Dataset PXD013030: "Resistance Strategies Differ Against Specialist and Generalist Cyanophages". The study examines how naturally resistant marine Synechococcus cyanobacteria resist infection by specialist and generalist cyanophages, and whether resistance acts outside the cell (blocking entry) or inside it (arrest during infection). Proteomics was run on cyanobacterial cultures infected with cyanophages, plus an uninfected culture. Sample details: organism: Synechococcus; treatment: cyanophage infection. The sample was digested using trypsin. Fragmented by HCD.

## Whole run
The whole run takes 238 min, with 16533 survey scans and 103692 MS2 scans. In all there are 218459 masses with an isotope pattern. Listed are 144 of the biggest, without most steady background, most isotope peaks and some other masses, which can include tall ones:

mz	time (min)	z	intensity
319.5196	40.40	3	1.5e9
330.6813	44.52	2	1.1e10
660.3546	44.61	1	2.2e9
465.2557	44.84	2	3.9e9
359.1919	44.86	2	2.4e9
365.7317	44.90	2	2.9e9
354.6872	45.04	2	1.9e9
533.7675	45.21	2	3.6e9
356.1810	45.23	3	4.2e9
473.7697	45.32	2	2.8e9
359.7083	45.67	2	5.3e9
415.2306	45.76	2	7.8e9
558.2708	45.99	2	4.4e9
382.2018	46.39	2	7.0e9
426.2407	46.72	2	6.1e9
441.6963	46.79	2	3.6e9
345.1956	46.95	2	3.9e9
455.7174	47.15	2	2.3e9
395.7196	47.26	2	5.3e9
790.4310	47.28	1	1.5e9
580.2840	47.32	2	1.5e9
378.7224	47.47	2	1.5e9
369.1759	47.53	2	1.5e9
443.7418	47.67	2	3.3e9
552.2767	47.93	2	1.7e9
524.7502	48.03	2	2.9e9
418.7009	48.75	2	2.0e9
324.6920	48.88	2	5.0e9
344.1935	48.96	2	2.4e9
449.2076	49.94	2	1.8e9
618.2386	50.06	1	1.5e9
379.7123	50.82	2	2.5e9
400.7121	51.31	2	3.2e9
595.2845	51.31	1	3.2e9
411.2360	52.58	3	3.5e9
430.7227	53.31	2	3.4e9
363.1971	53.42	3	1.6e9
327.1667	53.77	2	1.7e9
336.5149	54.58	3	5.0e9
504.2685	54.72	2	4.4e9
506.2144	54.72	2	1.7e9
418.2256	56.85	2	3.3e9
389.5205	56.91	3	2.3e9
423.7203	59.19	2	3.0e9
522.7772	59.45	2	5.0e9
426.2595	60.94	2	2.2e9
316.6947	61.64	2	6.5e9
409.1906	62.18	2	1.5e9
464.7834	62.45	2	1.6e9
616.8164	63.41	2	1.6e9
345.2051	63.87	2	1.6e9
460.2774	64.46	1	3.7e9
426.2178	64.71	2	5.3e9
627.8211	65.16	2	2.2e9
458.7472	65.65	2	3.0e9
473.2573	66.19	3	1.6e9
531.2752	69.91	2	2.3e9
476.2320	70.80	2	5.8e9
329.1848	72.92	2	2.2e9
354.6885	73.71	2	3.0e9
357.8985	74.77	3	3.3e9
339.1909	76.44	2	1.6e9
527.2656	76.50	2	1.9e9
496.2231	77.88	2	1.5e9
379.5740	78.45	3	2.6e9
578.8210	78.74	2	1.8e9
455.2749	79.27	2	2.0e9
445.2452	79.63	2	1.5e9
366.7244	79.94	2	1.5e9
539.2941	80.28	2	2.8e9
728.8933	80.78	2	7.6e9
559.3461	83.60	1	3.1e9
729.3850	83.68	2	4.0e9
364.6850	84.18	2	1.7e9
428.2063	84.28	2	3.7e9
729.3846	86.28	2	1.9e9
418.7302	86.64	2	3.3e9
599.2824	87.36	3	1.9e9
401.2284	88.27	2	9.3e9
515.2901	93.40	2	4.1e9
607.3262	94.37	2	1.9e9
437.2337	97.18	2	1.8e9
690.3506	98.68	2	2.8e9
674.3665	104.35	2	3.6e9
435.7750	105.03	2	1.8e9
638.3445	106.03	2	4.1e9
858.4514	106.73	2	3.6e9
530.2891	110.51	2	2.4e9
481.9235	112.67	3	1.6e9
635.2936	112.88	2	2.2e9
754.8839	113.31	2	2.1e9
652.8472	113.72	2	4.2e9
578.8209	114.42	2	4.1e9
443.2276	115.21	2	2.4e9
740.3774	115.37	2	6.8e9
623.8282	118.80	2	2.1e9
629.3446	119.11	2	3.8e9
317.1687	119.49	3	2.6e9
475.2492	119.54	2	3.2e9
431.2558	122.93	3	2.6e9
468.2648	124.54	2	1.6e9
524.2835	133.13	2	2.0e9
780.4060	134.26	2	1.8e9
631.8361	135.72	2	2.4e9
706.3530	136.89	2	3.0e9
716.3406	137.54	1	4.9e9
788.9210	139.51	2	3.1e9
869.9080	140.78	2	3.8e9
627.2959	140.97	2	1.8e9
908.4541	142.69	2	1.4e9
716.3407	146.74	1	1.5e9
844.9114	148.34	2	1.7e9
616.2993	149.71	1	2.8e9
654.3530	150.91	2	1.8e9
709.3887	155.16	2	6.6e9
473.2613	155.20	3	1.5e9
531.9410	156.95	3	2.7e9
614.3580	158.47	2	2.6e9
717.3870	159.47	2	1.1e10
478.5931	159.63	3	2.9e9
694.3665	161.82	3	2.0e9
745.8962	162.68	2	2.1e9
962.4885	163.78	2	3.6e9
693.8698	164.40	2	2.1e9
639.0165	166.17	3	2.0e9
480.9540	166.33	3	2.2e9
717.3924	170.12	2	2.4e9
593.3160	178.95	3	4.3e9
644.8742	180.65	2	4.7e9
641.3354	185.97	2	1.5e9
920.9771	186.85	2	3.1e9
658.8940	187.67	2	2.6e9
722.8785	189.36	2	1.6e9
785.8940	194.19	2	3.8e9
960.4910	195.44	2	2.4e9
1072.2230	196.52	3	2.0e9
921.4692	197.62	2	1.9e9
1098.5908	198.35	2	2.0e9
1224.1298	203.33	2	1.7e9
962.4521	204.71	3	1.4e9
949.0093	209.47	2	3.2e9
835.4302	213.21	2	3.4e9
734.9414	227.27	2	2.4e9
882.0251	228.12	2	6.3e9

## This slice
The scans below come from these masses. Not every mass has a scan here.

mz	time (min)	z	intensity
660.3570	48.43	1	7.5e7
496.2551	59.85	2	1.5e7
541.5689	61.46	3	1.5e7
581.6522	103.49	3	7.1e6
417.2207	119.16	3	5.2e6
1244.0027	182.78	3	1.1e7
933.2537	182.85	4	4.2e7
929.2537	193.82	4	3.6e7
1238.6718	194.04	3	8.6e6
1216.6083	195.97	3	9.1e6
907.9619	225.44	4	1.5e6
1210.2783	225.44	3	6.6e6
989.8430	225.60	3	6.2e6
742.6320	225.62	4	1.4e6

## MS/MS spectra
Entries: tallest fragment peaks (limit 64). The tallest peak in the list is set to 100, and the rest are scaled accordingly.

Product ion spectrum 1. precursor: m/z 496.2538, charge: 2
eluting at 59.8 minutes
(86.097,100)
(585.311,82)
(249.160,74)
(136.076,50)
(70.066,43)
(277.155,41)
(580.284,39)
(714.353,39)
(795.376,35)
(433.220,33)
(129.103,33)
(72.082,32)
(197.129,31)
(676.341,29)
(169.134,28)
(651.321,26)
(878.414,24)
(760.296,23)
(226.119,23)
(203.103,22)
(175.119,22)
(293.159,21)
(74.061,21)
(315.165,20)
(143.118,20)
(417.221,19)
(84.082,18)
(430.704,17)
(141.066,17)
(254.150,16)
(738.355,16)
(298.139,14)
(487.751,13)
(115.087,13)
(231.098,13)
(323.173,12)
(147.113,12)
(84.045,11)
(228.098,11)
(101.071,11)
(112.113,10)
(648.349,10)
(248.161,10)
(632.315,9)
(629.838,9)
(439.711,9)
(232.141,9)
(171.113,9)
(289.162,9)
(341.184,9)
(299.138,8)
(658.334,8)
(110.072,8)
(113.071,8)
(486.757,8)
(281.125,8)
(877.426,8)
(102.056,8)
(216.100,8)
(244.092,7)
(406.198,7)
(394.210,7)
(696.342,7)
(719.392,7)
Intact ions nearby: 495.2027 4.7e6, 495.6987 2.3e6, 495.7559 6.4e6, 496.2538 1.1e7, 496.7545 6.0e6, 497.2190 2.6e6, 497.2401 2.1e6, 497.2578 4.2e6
Interpretation: unassigned

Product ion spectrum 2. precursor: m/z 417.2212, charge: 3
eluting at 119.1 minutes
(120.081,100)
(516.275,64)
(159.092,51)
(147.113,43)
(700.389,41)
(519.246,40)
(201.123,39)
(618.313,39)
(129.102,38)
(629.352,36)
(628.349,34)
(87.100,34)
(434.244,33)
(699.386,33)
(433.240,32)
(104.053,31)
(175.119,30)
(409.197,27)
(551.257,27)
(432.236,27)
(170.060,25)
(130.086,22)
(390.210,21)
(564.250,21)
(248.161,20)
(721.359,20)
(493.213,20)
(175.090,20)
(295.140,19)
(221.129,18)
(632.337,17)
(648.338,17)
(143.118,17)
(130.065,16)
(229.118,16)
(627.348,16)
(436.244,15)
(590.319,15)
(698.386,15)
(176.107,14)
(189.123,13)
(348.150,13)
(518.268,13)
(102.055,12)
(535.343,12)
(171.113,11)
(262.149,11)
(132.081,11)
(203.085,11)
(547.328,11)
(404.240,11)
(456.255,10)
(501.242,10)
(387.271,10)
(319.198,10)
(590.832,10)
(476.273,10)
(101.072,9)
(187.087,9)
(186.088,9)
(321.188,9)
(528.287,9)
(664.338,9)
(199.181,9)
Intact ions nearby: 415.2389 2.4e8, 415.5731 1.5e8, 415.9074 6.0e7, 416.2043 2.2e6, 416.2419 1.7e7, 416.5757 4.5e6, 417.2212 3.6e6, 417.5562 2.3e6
Interpretation: RFGAWLEQSR (confidence 99%)
Peaks accounted for: 101.072 imm Q, 102.055 imm E, 120.081 imm F, 159.092 imm W, 175.119 y1, 262.149 y2, 390.210 y3, 404.240 a4, 432.236 b4, 501.242 y4-H2O, 590.319 a5, 618.313 b5, 632.337 y5

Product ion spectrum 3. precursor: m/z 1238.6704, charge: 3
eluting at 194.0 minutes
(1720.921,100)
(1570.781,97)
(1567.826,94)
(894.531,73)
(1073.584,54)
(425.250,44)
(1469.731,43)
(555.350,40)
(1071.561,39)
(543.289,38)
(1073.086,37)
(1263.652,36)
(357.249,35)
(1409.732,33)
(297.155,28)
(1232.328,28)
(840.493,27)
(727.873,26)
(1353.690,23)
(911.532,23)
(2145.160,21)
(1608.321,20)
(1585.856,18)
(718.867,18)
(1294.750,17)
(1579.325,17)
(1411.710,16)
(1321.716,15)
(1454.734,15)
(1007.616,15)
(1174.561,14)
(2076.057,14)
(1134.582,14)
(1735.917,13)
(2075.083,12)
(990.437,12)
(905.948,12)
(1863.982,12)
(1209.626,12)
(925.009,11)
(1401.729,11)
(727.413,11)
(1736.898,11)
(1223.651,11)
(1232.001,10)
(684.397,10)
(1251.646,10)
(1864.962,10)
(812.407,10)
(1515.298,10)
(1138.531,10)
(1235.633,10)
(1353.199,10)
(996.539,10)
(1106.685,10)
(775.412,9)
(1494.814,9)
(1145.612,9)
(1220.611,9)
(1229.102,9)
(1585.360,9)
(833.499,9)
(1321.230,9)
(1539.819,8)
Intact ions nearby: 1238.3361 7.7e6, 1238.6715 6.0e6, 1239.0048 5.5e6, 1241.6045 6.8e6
Interpretation: RTGLDALIAC[Carbamidomethyl]PANTLPAQKPEAEGMVIPIEPTPLK as its M+2 isotope (confidence 99%)
Peaks accounted for: 297.155 int. PAQ, 357.249 y3, 425.250 int. PAQK, 543.289 b5, 555.350 y5, 684.397 y6, 718.867 b14-H2O^2, 727.413 b7, 727.873 b14^2, 775.412 b15-H2O^2, 840.493 b8, 894.531 y8, 911.532 b9, 925.009 y17^2, 996.539 b19^2, 1007.616 y9, 1071.561 b10, 1073.086 y20^2, 1073.584 y20^2 13C, 1106.685 y10, 1209.626 b23^2, 1232.001 precursor-H2O^3, 1232.328 precursor-NH3^3, 1294.750 y12, 1321.230 y25^2, 1353.199 b26^2, 1353.690 b13, 1409.732 b27^2, 1454.734 b14, 1494.814 y14, 1567.826 b15, 1579.325 b30^2, 1585.360 y30^2, 1585.856 y30^2 13C, 1720.921 y16, 1735.917 b17, 1863.982 b18, 2145.160 y20

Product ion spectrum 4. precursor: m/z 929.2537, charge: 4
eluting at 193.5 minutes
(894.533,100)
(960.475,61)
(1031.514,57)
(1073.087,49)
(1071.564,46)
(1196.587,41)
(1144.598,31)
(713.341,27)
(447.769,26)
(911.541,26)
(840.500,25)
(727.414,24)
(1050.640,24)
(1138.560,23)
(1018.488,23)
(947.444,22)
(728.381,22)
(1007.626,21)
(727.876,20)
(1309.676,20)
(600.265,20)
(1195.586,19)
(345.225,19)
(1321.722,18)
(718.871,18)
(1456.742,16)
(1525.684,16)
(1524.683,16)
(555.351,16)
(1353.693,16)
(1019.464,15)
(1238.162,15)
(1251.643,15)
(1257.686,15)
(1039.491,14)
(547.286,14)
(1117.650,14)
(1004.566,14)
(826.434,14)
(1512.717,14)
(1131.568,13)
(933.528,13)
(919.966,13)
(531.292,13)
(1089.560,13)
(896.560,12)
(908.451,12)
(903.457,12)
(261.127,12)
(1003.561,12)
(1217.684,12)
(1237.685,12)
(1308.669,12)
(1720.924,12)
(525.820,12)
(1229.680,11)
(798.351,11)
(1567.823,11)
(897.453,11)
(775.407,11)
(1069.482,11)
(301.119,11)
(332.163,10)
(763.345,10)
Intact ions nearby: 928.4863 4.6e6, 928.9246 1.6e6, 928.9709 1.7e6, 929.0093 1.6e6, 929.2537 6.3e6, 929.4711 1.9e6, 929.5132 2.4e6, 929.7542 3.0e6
Interpretation: RTGLDALIAC[Carbamidomethyl]PANTLPAQKPEAEGMVIPIEPTPLK as its M+2 isotope (confidence 90%)
Peaks accounted for: 447.769 y8^2, 555.351 y5, 718.871 b14-H2O^2, 727.414 b7, 727.876 b14^2, 728.381 b14^2 13C, 775.407 b15-H2O^2, 840.500 b8, 894.533 y8, 911.541 b9, 1007.626 y9, 1071.564 b10, 1073.087 y20^2, 1353.693 b13, 1567.823 b15, 1720.924 y16

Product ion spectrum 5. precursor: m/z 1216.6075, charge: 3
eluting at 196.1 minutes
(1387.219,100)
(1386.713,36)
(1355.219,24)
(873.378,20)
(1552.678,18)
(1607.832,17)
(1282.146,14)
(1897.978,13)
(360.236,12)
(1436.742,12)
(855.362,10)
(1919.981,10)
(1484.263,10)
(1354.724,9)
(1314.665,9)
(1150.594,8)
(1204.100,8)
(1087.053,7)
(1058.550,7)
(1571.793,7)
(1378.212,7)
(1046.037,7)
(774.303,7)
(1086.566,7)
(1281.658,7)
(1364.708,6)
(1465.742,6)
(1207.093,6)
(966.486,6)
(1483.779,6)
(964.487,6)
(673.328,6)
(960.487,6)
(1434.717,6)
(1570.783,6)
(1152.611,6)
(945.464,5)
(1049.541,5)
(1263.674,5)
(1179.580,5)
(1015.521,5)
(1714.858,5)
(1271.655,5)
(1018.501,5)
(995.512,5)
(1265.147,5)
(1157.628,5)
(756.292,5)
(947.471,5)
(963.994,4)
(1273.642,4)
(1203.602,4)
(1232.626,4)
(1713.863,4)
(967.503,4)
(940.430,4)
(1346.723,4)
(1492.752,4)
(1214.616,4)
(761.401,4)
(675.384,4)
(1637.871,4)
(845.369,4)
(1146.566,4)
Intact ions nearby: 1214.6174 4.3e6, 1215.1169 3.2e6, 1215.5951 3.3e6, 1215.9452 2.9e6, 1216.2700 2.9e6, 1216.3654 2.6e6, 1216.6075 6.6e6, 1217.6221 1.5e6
Interpretation: ELEGGC[Carbamidomethyl]QVPIGVNSQINNEELTLTGM[Oxidation]VASLDGKR as its M+3 isotope (confidence 65%) / ELEGGC[Carbamidomethyl]QVPIGVN[Deamidated]SQINNEELTLTGM[Oxidation]VASLDGKR as its M+2 isotope (confidence 10%) / ELEGGC[Carbamidomethyl]QVPIGVNSQINN[Deamidated]EELTLTGM[Oxidation]VASLDGKR as its M+2 isotope (confidence 5%)
Either deamidation, or the instrument picked a heavier isotope.
Peaks accounted for, assuming the first: 360.236 y3, 675.384 y6, 756.292 b7-H2O, 774.303 b7, 855.362 b8-H2O, 873.378 b8, 1049.541 y10, 1146.566 y21^2, 1150.594 y11, 1203.602 y22^2, 1204.100 y22^2 13C, 1263.674 y12, 1281.658 y24^2, 1346.723 y13-H2O, 1354.724 y26-CH4SO^2, 1355.219 y26-CH4SO^2 13C, 1364.708 y13, 1378.212 y26-NH3^2, 1386.713 y26^2, 1387.219 y26^2 13C, 1571.793 y29-NH3^2

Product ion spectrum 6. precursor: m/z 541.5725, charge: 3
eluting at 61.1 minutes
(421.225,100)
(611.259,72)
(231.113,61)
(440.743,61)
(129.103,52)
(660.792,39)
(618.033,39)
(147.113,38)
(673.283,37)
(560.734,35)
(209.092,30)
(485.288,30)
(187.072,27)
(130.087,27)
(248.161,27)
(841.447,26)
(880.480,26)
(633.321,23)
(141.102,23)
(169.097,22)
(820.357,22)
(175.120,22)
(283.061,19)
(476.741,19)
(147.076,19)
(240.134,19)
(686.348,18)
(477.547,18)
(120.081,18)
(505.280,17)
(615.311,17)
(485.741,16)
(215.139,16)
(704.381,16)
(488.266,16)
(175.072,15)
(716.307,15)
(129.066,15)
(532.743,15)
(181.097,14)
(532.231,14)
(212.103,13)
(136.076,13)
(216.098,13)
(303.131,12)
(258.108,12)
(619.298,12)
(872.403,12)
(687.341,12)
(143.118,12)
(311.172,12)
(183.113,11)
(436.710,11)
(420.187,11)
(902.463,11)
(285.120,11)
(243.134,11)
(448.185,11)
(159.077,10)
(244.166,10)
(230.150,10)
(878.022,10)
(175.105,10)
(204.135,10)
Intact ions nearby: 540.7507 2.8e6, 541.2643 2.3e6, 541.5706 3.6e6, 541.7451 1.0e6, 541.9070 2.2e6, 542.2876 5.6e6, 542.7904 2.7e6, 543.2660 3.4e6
Interpretation: SSQVTGNEFGSC[Carbamidomethyl]H[Carbamidomethyl]R (confidence 70%)
Peaks accounted for: 120.081 imm F, 147.076 a2, 175.072 b2, 175.120 y1, 285.120 b3-H2O, 303.131 b3, 448.185 int. GNEF, 532.231 y8^2, 560.734 y9^2, 611.259 y10^2, 660.792 y11^2, 673.283 y5, 716.307 y12-NH3^2, 820.357 y6

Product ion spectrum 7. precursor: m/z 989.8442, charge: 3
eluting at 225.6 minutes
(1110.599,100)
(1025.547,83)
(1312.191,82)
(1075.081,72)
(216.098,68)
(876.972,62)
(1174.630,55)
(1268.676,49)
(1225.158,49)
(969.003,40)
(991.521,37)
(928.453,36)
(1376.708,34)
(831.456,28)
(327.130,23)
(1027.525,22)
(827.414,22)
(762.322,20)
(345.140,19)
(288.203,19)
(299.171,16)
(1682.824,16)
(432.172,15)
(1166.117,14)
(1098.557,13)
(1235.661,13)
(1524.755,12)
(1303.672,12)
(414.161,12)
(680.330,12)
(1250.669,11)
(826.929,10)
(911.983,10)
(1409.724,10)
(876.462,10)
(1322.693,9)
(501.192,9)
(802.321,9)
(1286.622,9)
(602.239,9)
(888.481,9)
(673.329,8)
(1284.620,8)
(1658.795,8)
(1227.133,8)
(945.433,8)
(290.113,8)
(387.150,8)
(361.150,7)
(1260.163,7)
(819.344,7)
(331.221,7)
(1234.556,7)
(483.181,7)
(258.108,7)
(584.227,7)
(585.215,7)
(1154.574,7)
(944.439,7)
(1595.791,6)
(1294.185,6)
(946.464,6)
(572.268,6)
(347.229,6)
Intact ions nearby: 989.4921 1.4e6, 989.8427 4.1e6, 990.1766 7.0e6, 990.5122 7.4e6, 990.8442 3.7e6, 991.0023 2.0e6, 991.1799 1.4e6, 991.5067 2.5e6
Interpretation: NTESSTQAVINAVYVQVLGNAGYAGERR (confidence 90%)
Peaks accounted for: 216.098 b2, 258.108 int. AGE, 299.171 int. QAV, 327.130 b3-H2O, 331.221 y2, 345.140 b3, 414.161 b4-H2O, 432.172 b4, 501.192 b5-H2O, 602.239 b6-H2O, 802.321 b8-NH3, 819.344 b8, 826.929 y15^2, 876.462 y16^2, 911.983 y17^2, 969.003 y18^2, 1025.547 y19^2, 1075.081 y20^2, 1110.599 y21^2, 1166.117 y22-NH3^2, 1174.630 y22^2, 1225.158 y23^2, 1260.163 y24-NH3^2, 1268.676 y24^2, 1303.672 y25-NH3^2, 1312.191 y25^2, 1376.708 y26^2

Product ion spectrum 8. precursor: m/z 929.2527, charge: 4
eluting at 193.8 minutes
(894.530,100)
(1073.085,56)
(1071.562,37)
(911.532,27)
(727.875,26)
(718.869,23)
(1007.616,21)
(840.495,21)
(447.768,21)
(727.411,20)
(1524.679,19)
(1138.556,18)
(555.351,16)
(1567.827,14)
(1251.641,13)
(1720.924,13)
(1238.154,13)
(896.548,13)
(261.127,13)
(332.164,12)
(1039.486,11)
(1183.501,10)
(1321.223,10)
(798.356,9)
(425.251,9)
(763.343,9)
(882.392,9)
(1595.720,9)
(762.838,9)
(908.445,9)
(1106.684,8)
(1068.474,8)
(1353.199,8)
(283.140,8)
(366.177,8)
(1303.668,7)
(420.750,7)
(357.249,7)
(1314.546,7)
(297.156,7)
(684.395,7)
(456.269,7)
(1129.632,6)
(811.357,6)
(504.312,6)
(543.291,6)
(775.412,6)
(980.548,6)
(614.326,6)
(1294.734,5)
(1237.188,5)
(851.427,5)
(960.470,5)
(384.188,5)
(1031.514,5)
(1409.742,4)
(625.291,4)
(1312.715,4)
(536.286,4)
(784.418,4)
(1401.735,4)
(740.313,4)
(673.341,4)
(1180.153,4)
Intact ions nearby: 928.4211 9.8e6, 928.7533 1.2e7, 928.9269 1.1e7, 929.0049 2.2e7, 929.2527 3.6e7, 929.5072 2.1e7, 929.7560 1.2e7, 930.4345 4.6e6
Interpretation: RTGLDALIAC[Carbamidomethyl]PANTLPAQKPEAEGMVIPIEPTPLK as its M+2 isotope (confidence 99%)
Peaks accounted for: 283.140 int. PAN, 297.156 int. PAQ, 357.249 y3, 384.188 int. PANT, 420.750 b8^2, 425.251 int. PAQK, 447.768 y8^2, 456.269 b9^2, 504.312 y9^2, 536.286 b10^2, 543.291 b5, 555.351 y5, 614.326 b6, 684.395 y6, 718.869 b14-H2O^2, 727.411 b7, 727.875 b14^2, 775.412 b15-H2O^2, 784.418 b15^2, 840.495 b8, 894.530 y8, 911.532 b9, 1007.616 y9, 1071.562 b10, 1073.085 y20^2, 1106.684 y10, 1129.632 y21^2, 1180.153 y22^2, 1294.734 y12, 1303.668 b25^2, 1312.715 y25-NH3^2, 1321.223 y25^2, 1353.199 b26^2, 1409.742 b27^2, 1567.827 b15, 1720.924 y16

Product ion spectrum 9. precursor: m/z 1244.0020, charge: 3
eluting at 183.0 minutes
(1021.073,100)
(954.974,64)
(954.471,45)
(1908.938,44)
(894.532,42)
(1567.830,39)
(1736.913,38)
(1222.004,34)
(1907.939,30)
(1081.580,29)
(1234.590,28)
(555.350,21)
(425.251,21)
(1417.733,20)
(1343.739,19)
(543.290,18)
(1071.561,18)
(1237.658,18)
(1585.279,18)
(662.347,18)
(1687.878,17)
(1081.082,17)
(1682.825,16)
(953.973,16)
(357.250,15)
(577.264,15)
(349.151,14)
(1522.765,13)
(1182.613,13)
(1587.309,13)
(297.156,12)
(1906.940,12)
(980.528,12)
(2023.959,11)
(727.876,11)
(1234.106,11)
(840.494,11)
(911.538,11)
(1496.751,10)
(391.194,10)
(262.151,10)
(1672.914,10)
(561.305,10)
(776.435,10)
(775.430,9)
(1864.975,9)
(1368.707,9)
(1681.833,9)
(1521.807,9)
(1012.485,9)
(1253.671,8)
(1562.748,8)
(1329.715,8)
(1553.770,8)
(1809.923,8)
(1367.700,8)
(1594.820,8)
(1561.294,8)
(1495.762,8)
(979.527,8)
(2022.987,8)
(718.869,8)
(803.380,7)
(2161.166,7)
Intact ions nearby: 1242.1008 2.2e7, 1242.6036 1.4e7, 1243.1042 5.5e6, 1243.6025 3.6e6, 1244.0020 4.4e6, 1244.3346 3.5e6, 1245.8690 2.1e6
Interpretation: RTGLDALIAC[Carbamidomethyl]PANTLPAQKPEAEGM[Oxidation]VIPIEPTPLK as its M+2 isotope (confidence 85%)
Peaks accounted for: 297.156 int. PAQ, 357.250 y3, 425.251 int. PAQK, 543.290 b5, 555.350 y5, 718.869 b14-H2O^2, 727.876 b14^2, 840.494 b8, 894.532 y8, 911.538 b9, 1071.561 b10, 1081.082 y20^2, 1081.580 y20^2 13C, 1222.004 precursor-CH4SO^3, 1237.658 precursor-NH3^3, 1417.733 b27^2, 1567.830 b15, 1587.309 b30^2, 1672.914 y16-CH4SO, 1736.913 y16, 2161.166 y20

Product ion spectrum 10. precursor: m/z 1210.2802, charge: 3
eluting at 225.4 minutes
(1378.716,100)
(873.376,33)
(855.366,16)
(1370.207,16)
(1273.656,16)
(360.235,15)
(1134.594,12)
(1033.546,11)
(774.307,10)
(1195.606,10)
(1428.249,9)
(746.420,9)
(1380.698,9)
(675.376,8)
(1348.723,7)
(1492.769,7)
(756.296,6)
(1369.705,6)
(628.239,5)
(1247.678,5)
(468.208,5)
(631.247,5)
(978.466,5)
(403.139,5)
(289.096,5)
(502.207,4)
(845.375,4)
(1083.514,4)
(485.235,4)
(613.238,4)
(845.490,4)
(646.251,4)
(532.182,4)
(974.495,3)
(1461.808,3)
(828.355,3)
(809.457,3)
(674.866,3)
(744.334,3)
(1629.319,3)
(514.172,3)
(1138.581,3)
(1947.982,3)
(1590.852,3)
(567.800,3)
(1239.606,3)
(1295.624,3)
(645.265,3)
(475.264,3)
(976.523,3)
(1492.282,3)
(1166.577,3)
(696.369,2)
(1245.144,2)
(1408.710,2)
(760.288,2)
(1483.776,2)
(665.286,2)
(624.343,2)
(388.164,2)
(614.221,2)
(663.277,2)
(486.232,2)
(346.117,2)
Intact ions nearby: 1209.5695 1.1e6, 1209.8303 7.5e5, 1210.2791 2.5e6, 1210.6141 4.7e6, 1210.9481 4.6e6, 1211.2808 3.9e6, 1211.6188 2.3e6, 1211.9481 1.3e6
Interpretation: ELEGGC[Carbamidomethyl]QVPIGVNSQINNEELTLTGMVASLDGKR (confidence 90%)
Peaks accounted for: 289.096 int. C[Carbamidomethyl]Q, 346.117 int. GC[Carbamidomethyl]Q, 360.235 y3, 388.164 int. C[Carbamidomethyl]QV, 403.139 int. GGC[Carbamidomethyl]Q, 468.208 b5-H2O, 475.264 y4, 567.800 y11^2, 624.343 y12^2, 628.239 b6-H2O, 646.251 b6, 674.866 y13^2, 675.376 y6, 746.420 y7, 756.296 b7-H2O, 774.307 b7, 845.490 y8, 855.366 b8-H2O, 873.376 b8, 974.495 y18^2, 976.523 y9, 1033.546 y10, 1083.514 b10, 1134.594 y11, 1138.581 y21^2, 1195.606 y22^2, 1239.606 b12, 1245.144 y23^2, 1247.678 y12, 1273.656 y24^2, 1348.723 y13, 1369.705 y26-H2O^2, 1370.207 y26-NH3^2, 1378.716 y26^2, 1428.249 y27^2, 1461.808 y14, 1483.776 y28-NH3^2, 1492.282 y28^2, 1590.852 y15, 1629.319 y31^2, 1947.982 y18

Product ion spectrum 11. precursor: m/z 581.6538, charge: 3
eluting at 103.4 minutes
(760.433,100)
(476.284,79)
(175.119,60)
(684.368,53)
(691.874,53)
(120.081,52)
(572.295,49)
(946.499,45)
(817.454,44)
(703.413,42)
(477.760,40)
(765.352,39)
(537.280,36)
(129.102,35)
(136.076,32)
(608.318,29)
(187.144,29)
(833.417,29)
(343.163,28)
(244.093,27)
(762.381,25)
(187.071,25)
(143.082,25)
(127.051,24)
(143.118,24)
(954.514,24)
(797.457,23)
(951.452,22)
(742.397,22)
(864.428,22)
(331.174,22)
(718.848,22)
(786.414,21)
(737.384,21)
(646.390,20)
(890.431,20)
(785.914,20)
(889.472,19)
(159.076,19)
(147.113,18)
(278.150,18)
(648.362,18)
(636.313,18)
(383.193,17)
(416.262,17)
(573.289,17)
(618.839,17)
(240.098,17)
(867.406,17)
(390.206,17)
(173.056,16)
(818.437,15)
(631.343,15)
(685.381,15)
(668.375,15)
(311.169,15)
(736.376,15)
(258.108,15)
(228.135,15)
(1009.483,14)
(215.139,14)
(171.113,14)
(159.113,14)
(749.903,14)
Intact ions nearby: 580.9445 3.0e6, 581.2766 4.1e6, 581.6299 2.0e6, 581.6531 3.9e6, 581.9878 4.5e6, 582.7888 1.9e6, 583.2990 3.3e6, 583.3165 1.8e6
Interpretation: KLE[Carbamidomethyl]QAGLGEGGGITTVR (confidence 40%) / K[Carbamidomethyl]LEQAGLGEGGGITTVR (confidence 20%) / [Carbamidomethyl]-KLEQAGLGEGGGITTVR (confidence 10%)
The peaks do not settle the modification site.
Peaks accounted for, assuming the first: 175.119 y1, 228.135 int. GLG, 244.093 int. GEG, 476.284 y4, 646.390 y6, 684.368 b6, 703.413 y7, 760.433 y8, 797.457 b7, 889.472 y9, 946.499 y10

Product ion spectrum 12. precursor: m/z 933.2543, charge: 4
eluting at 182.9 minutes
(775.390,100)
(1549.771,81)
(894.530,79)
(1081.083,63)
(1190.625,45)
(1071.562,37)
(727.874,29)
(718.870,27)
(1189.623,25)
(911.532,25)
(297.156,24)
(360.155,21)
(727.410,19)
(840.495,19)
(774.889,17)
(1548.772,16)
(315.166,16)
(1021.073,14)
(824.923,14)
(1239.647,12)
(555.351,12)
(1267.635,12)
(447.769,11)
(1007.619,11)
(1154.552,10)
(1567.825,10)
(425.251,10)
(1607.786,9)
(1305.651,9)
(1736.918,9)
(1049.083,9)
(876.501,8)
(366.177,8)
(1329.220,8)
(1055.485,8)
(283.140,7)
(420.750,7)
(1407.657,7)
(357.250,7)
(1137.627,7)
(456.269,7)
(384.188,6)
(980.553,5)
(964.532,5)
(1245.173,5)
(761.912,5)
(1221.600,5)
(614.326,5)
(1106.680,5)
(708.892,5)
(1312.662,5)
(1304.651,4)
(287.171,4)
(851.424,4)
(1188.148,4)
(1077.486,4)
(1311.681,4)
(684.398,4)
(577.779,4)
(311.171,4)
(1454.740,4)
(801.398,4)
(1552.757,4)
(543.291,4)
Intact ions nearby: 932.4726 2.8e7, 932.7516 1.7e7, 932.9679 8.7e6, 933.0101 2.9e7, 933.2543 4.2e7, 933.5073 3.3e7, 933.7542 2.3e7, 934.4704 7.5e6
Interpretation: RTGLDALIAC[Carbamidomethyl]PANTLPAQKPEAEGM[Oxidation]VIPIEPTPLK as its M+2 isotope (confidence 95%)
Peaks accounted for: 283.140 int. PAN, 297.156 int. PAQ, 357.250 y3, 384.188 int. PANT, 420.750 b8^2, 425.251 int. PAQK, 447.769 y8^2, 456.269 b9^2, 543.291 b5, 555.351 y5, 614.326 b6, 684.398 y6, 718.870 b14-H2O^2, 727.410 b7, 727.874 b14^2, 840.495 b8, 894.530 y8, 911.532 b9, 1007.619 y9, 1049.083 y20-CH4SO^2, 1071.562 b10, 1081.083 y20^2, 1106.680 y10, 1137.627 y21^2, 1188.148 y22^2, 1239.647 b12, 1245.173 y23^2, 1329.220 y25^2, 1454.740 b14, 1567.825 b15, 1736.918 y16

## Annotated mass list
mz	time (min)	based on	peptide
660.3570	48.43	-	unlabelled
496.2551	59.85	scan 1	unlabelled
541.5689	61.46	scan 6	SSQVTGNEFGSC[Carbamidomethyl]H[Carbamidomethyl]R (uncertain)
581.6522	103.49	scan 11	KLE[Carbamidomethyl]QAGLGEGGGITTVR (only a guess)
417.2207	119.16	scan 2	RFGAWLEQSR
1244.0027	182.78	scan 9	RTGLDALIAC[Carbamidomethyl]PANTLPAQKPEAEGM[Oxidation]VIPIEPTPLK as its M+2 isotope
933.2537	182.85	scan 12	RTGLDALIAC[Carbamidomethyl]PANTLPAQKPEAEGM[Oxidation]VIPIEPTPLK as its M+2 isotope
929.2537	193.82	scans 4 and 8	RTGLDALIAC[Carbamidomethyl]PANTLPAQKPEAEGMVIPIEPTPLK as its M+2 isotope
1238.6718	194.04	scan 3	RTGLDALIAC[Carbamidomethyl]PANTLPAQKPEAEGMVIPIEPTPLK as its M+2 isotope
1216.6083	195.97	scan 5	ELEGGC[Carbamidomethyl]QVPIGVNSQINNEELTLTGM[Oxidation]VASLDGKR as its M+3 isotope (uncertain)
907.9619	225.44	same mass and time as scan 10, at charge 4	ELEGGC[Carbamidomethyl]QVPIGVNSQINNEELTLTGMVASLDGKR
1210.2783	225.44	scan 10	ELEGGC[Carbamidomethyl]QVPIGVNSQINNEELTLTGMVASLDGKR
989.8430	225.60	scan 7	NTESSTQAVINAVYVQVLGNAGYAGERR
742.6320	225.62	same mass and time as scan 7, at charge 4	NTESSTQAVINAVYVQVLGNAGYAGERR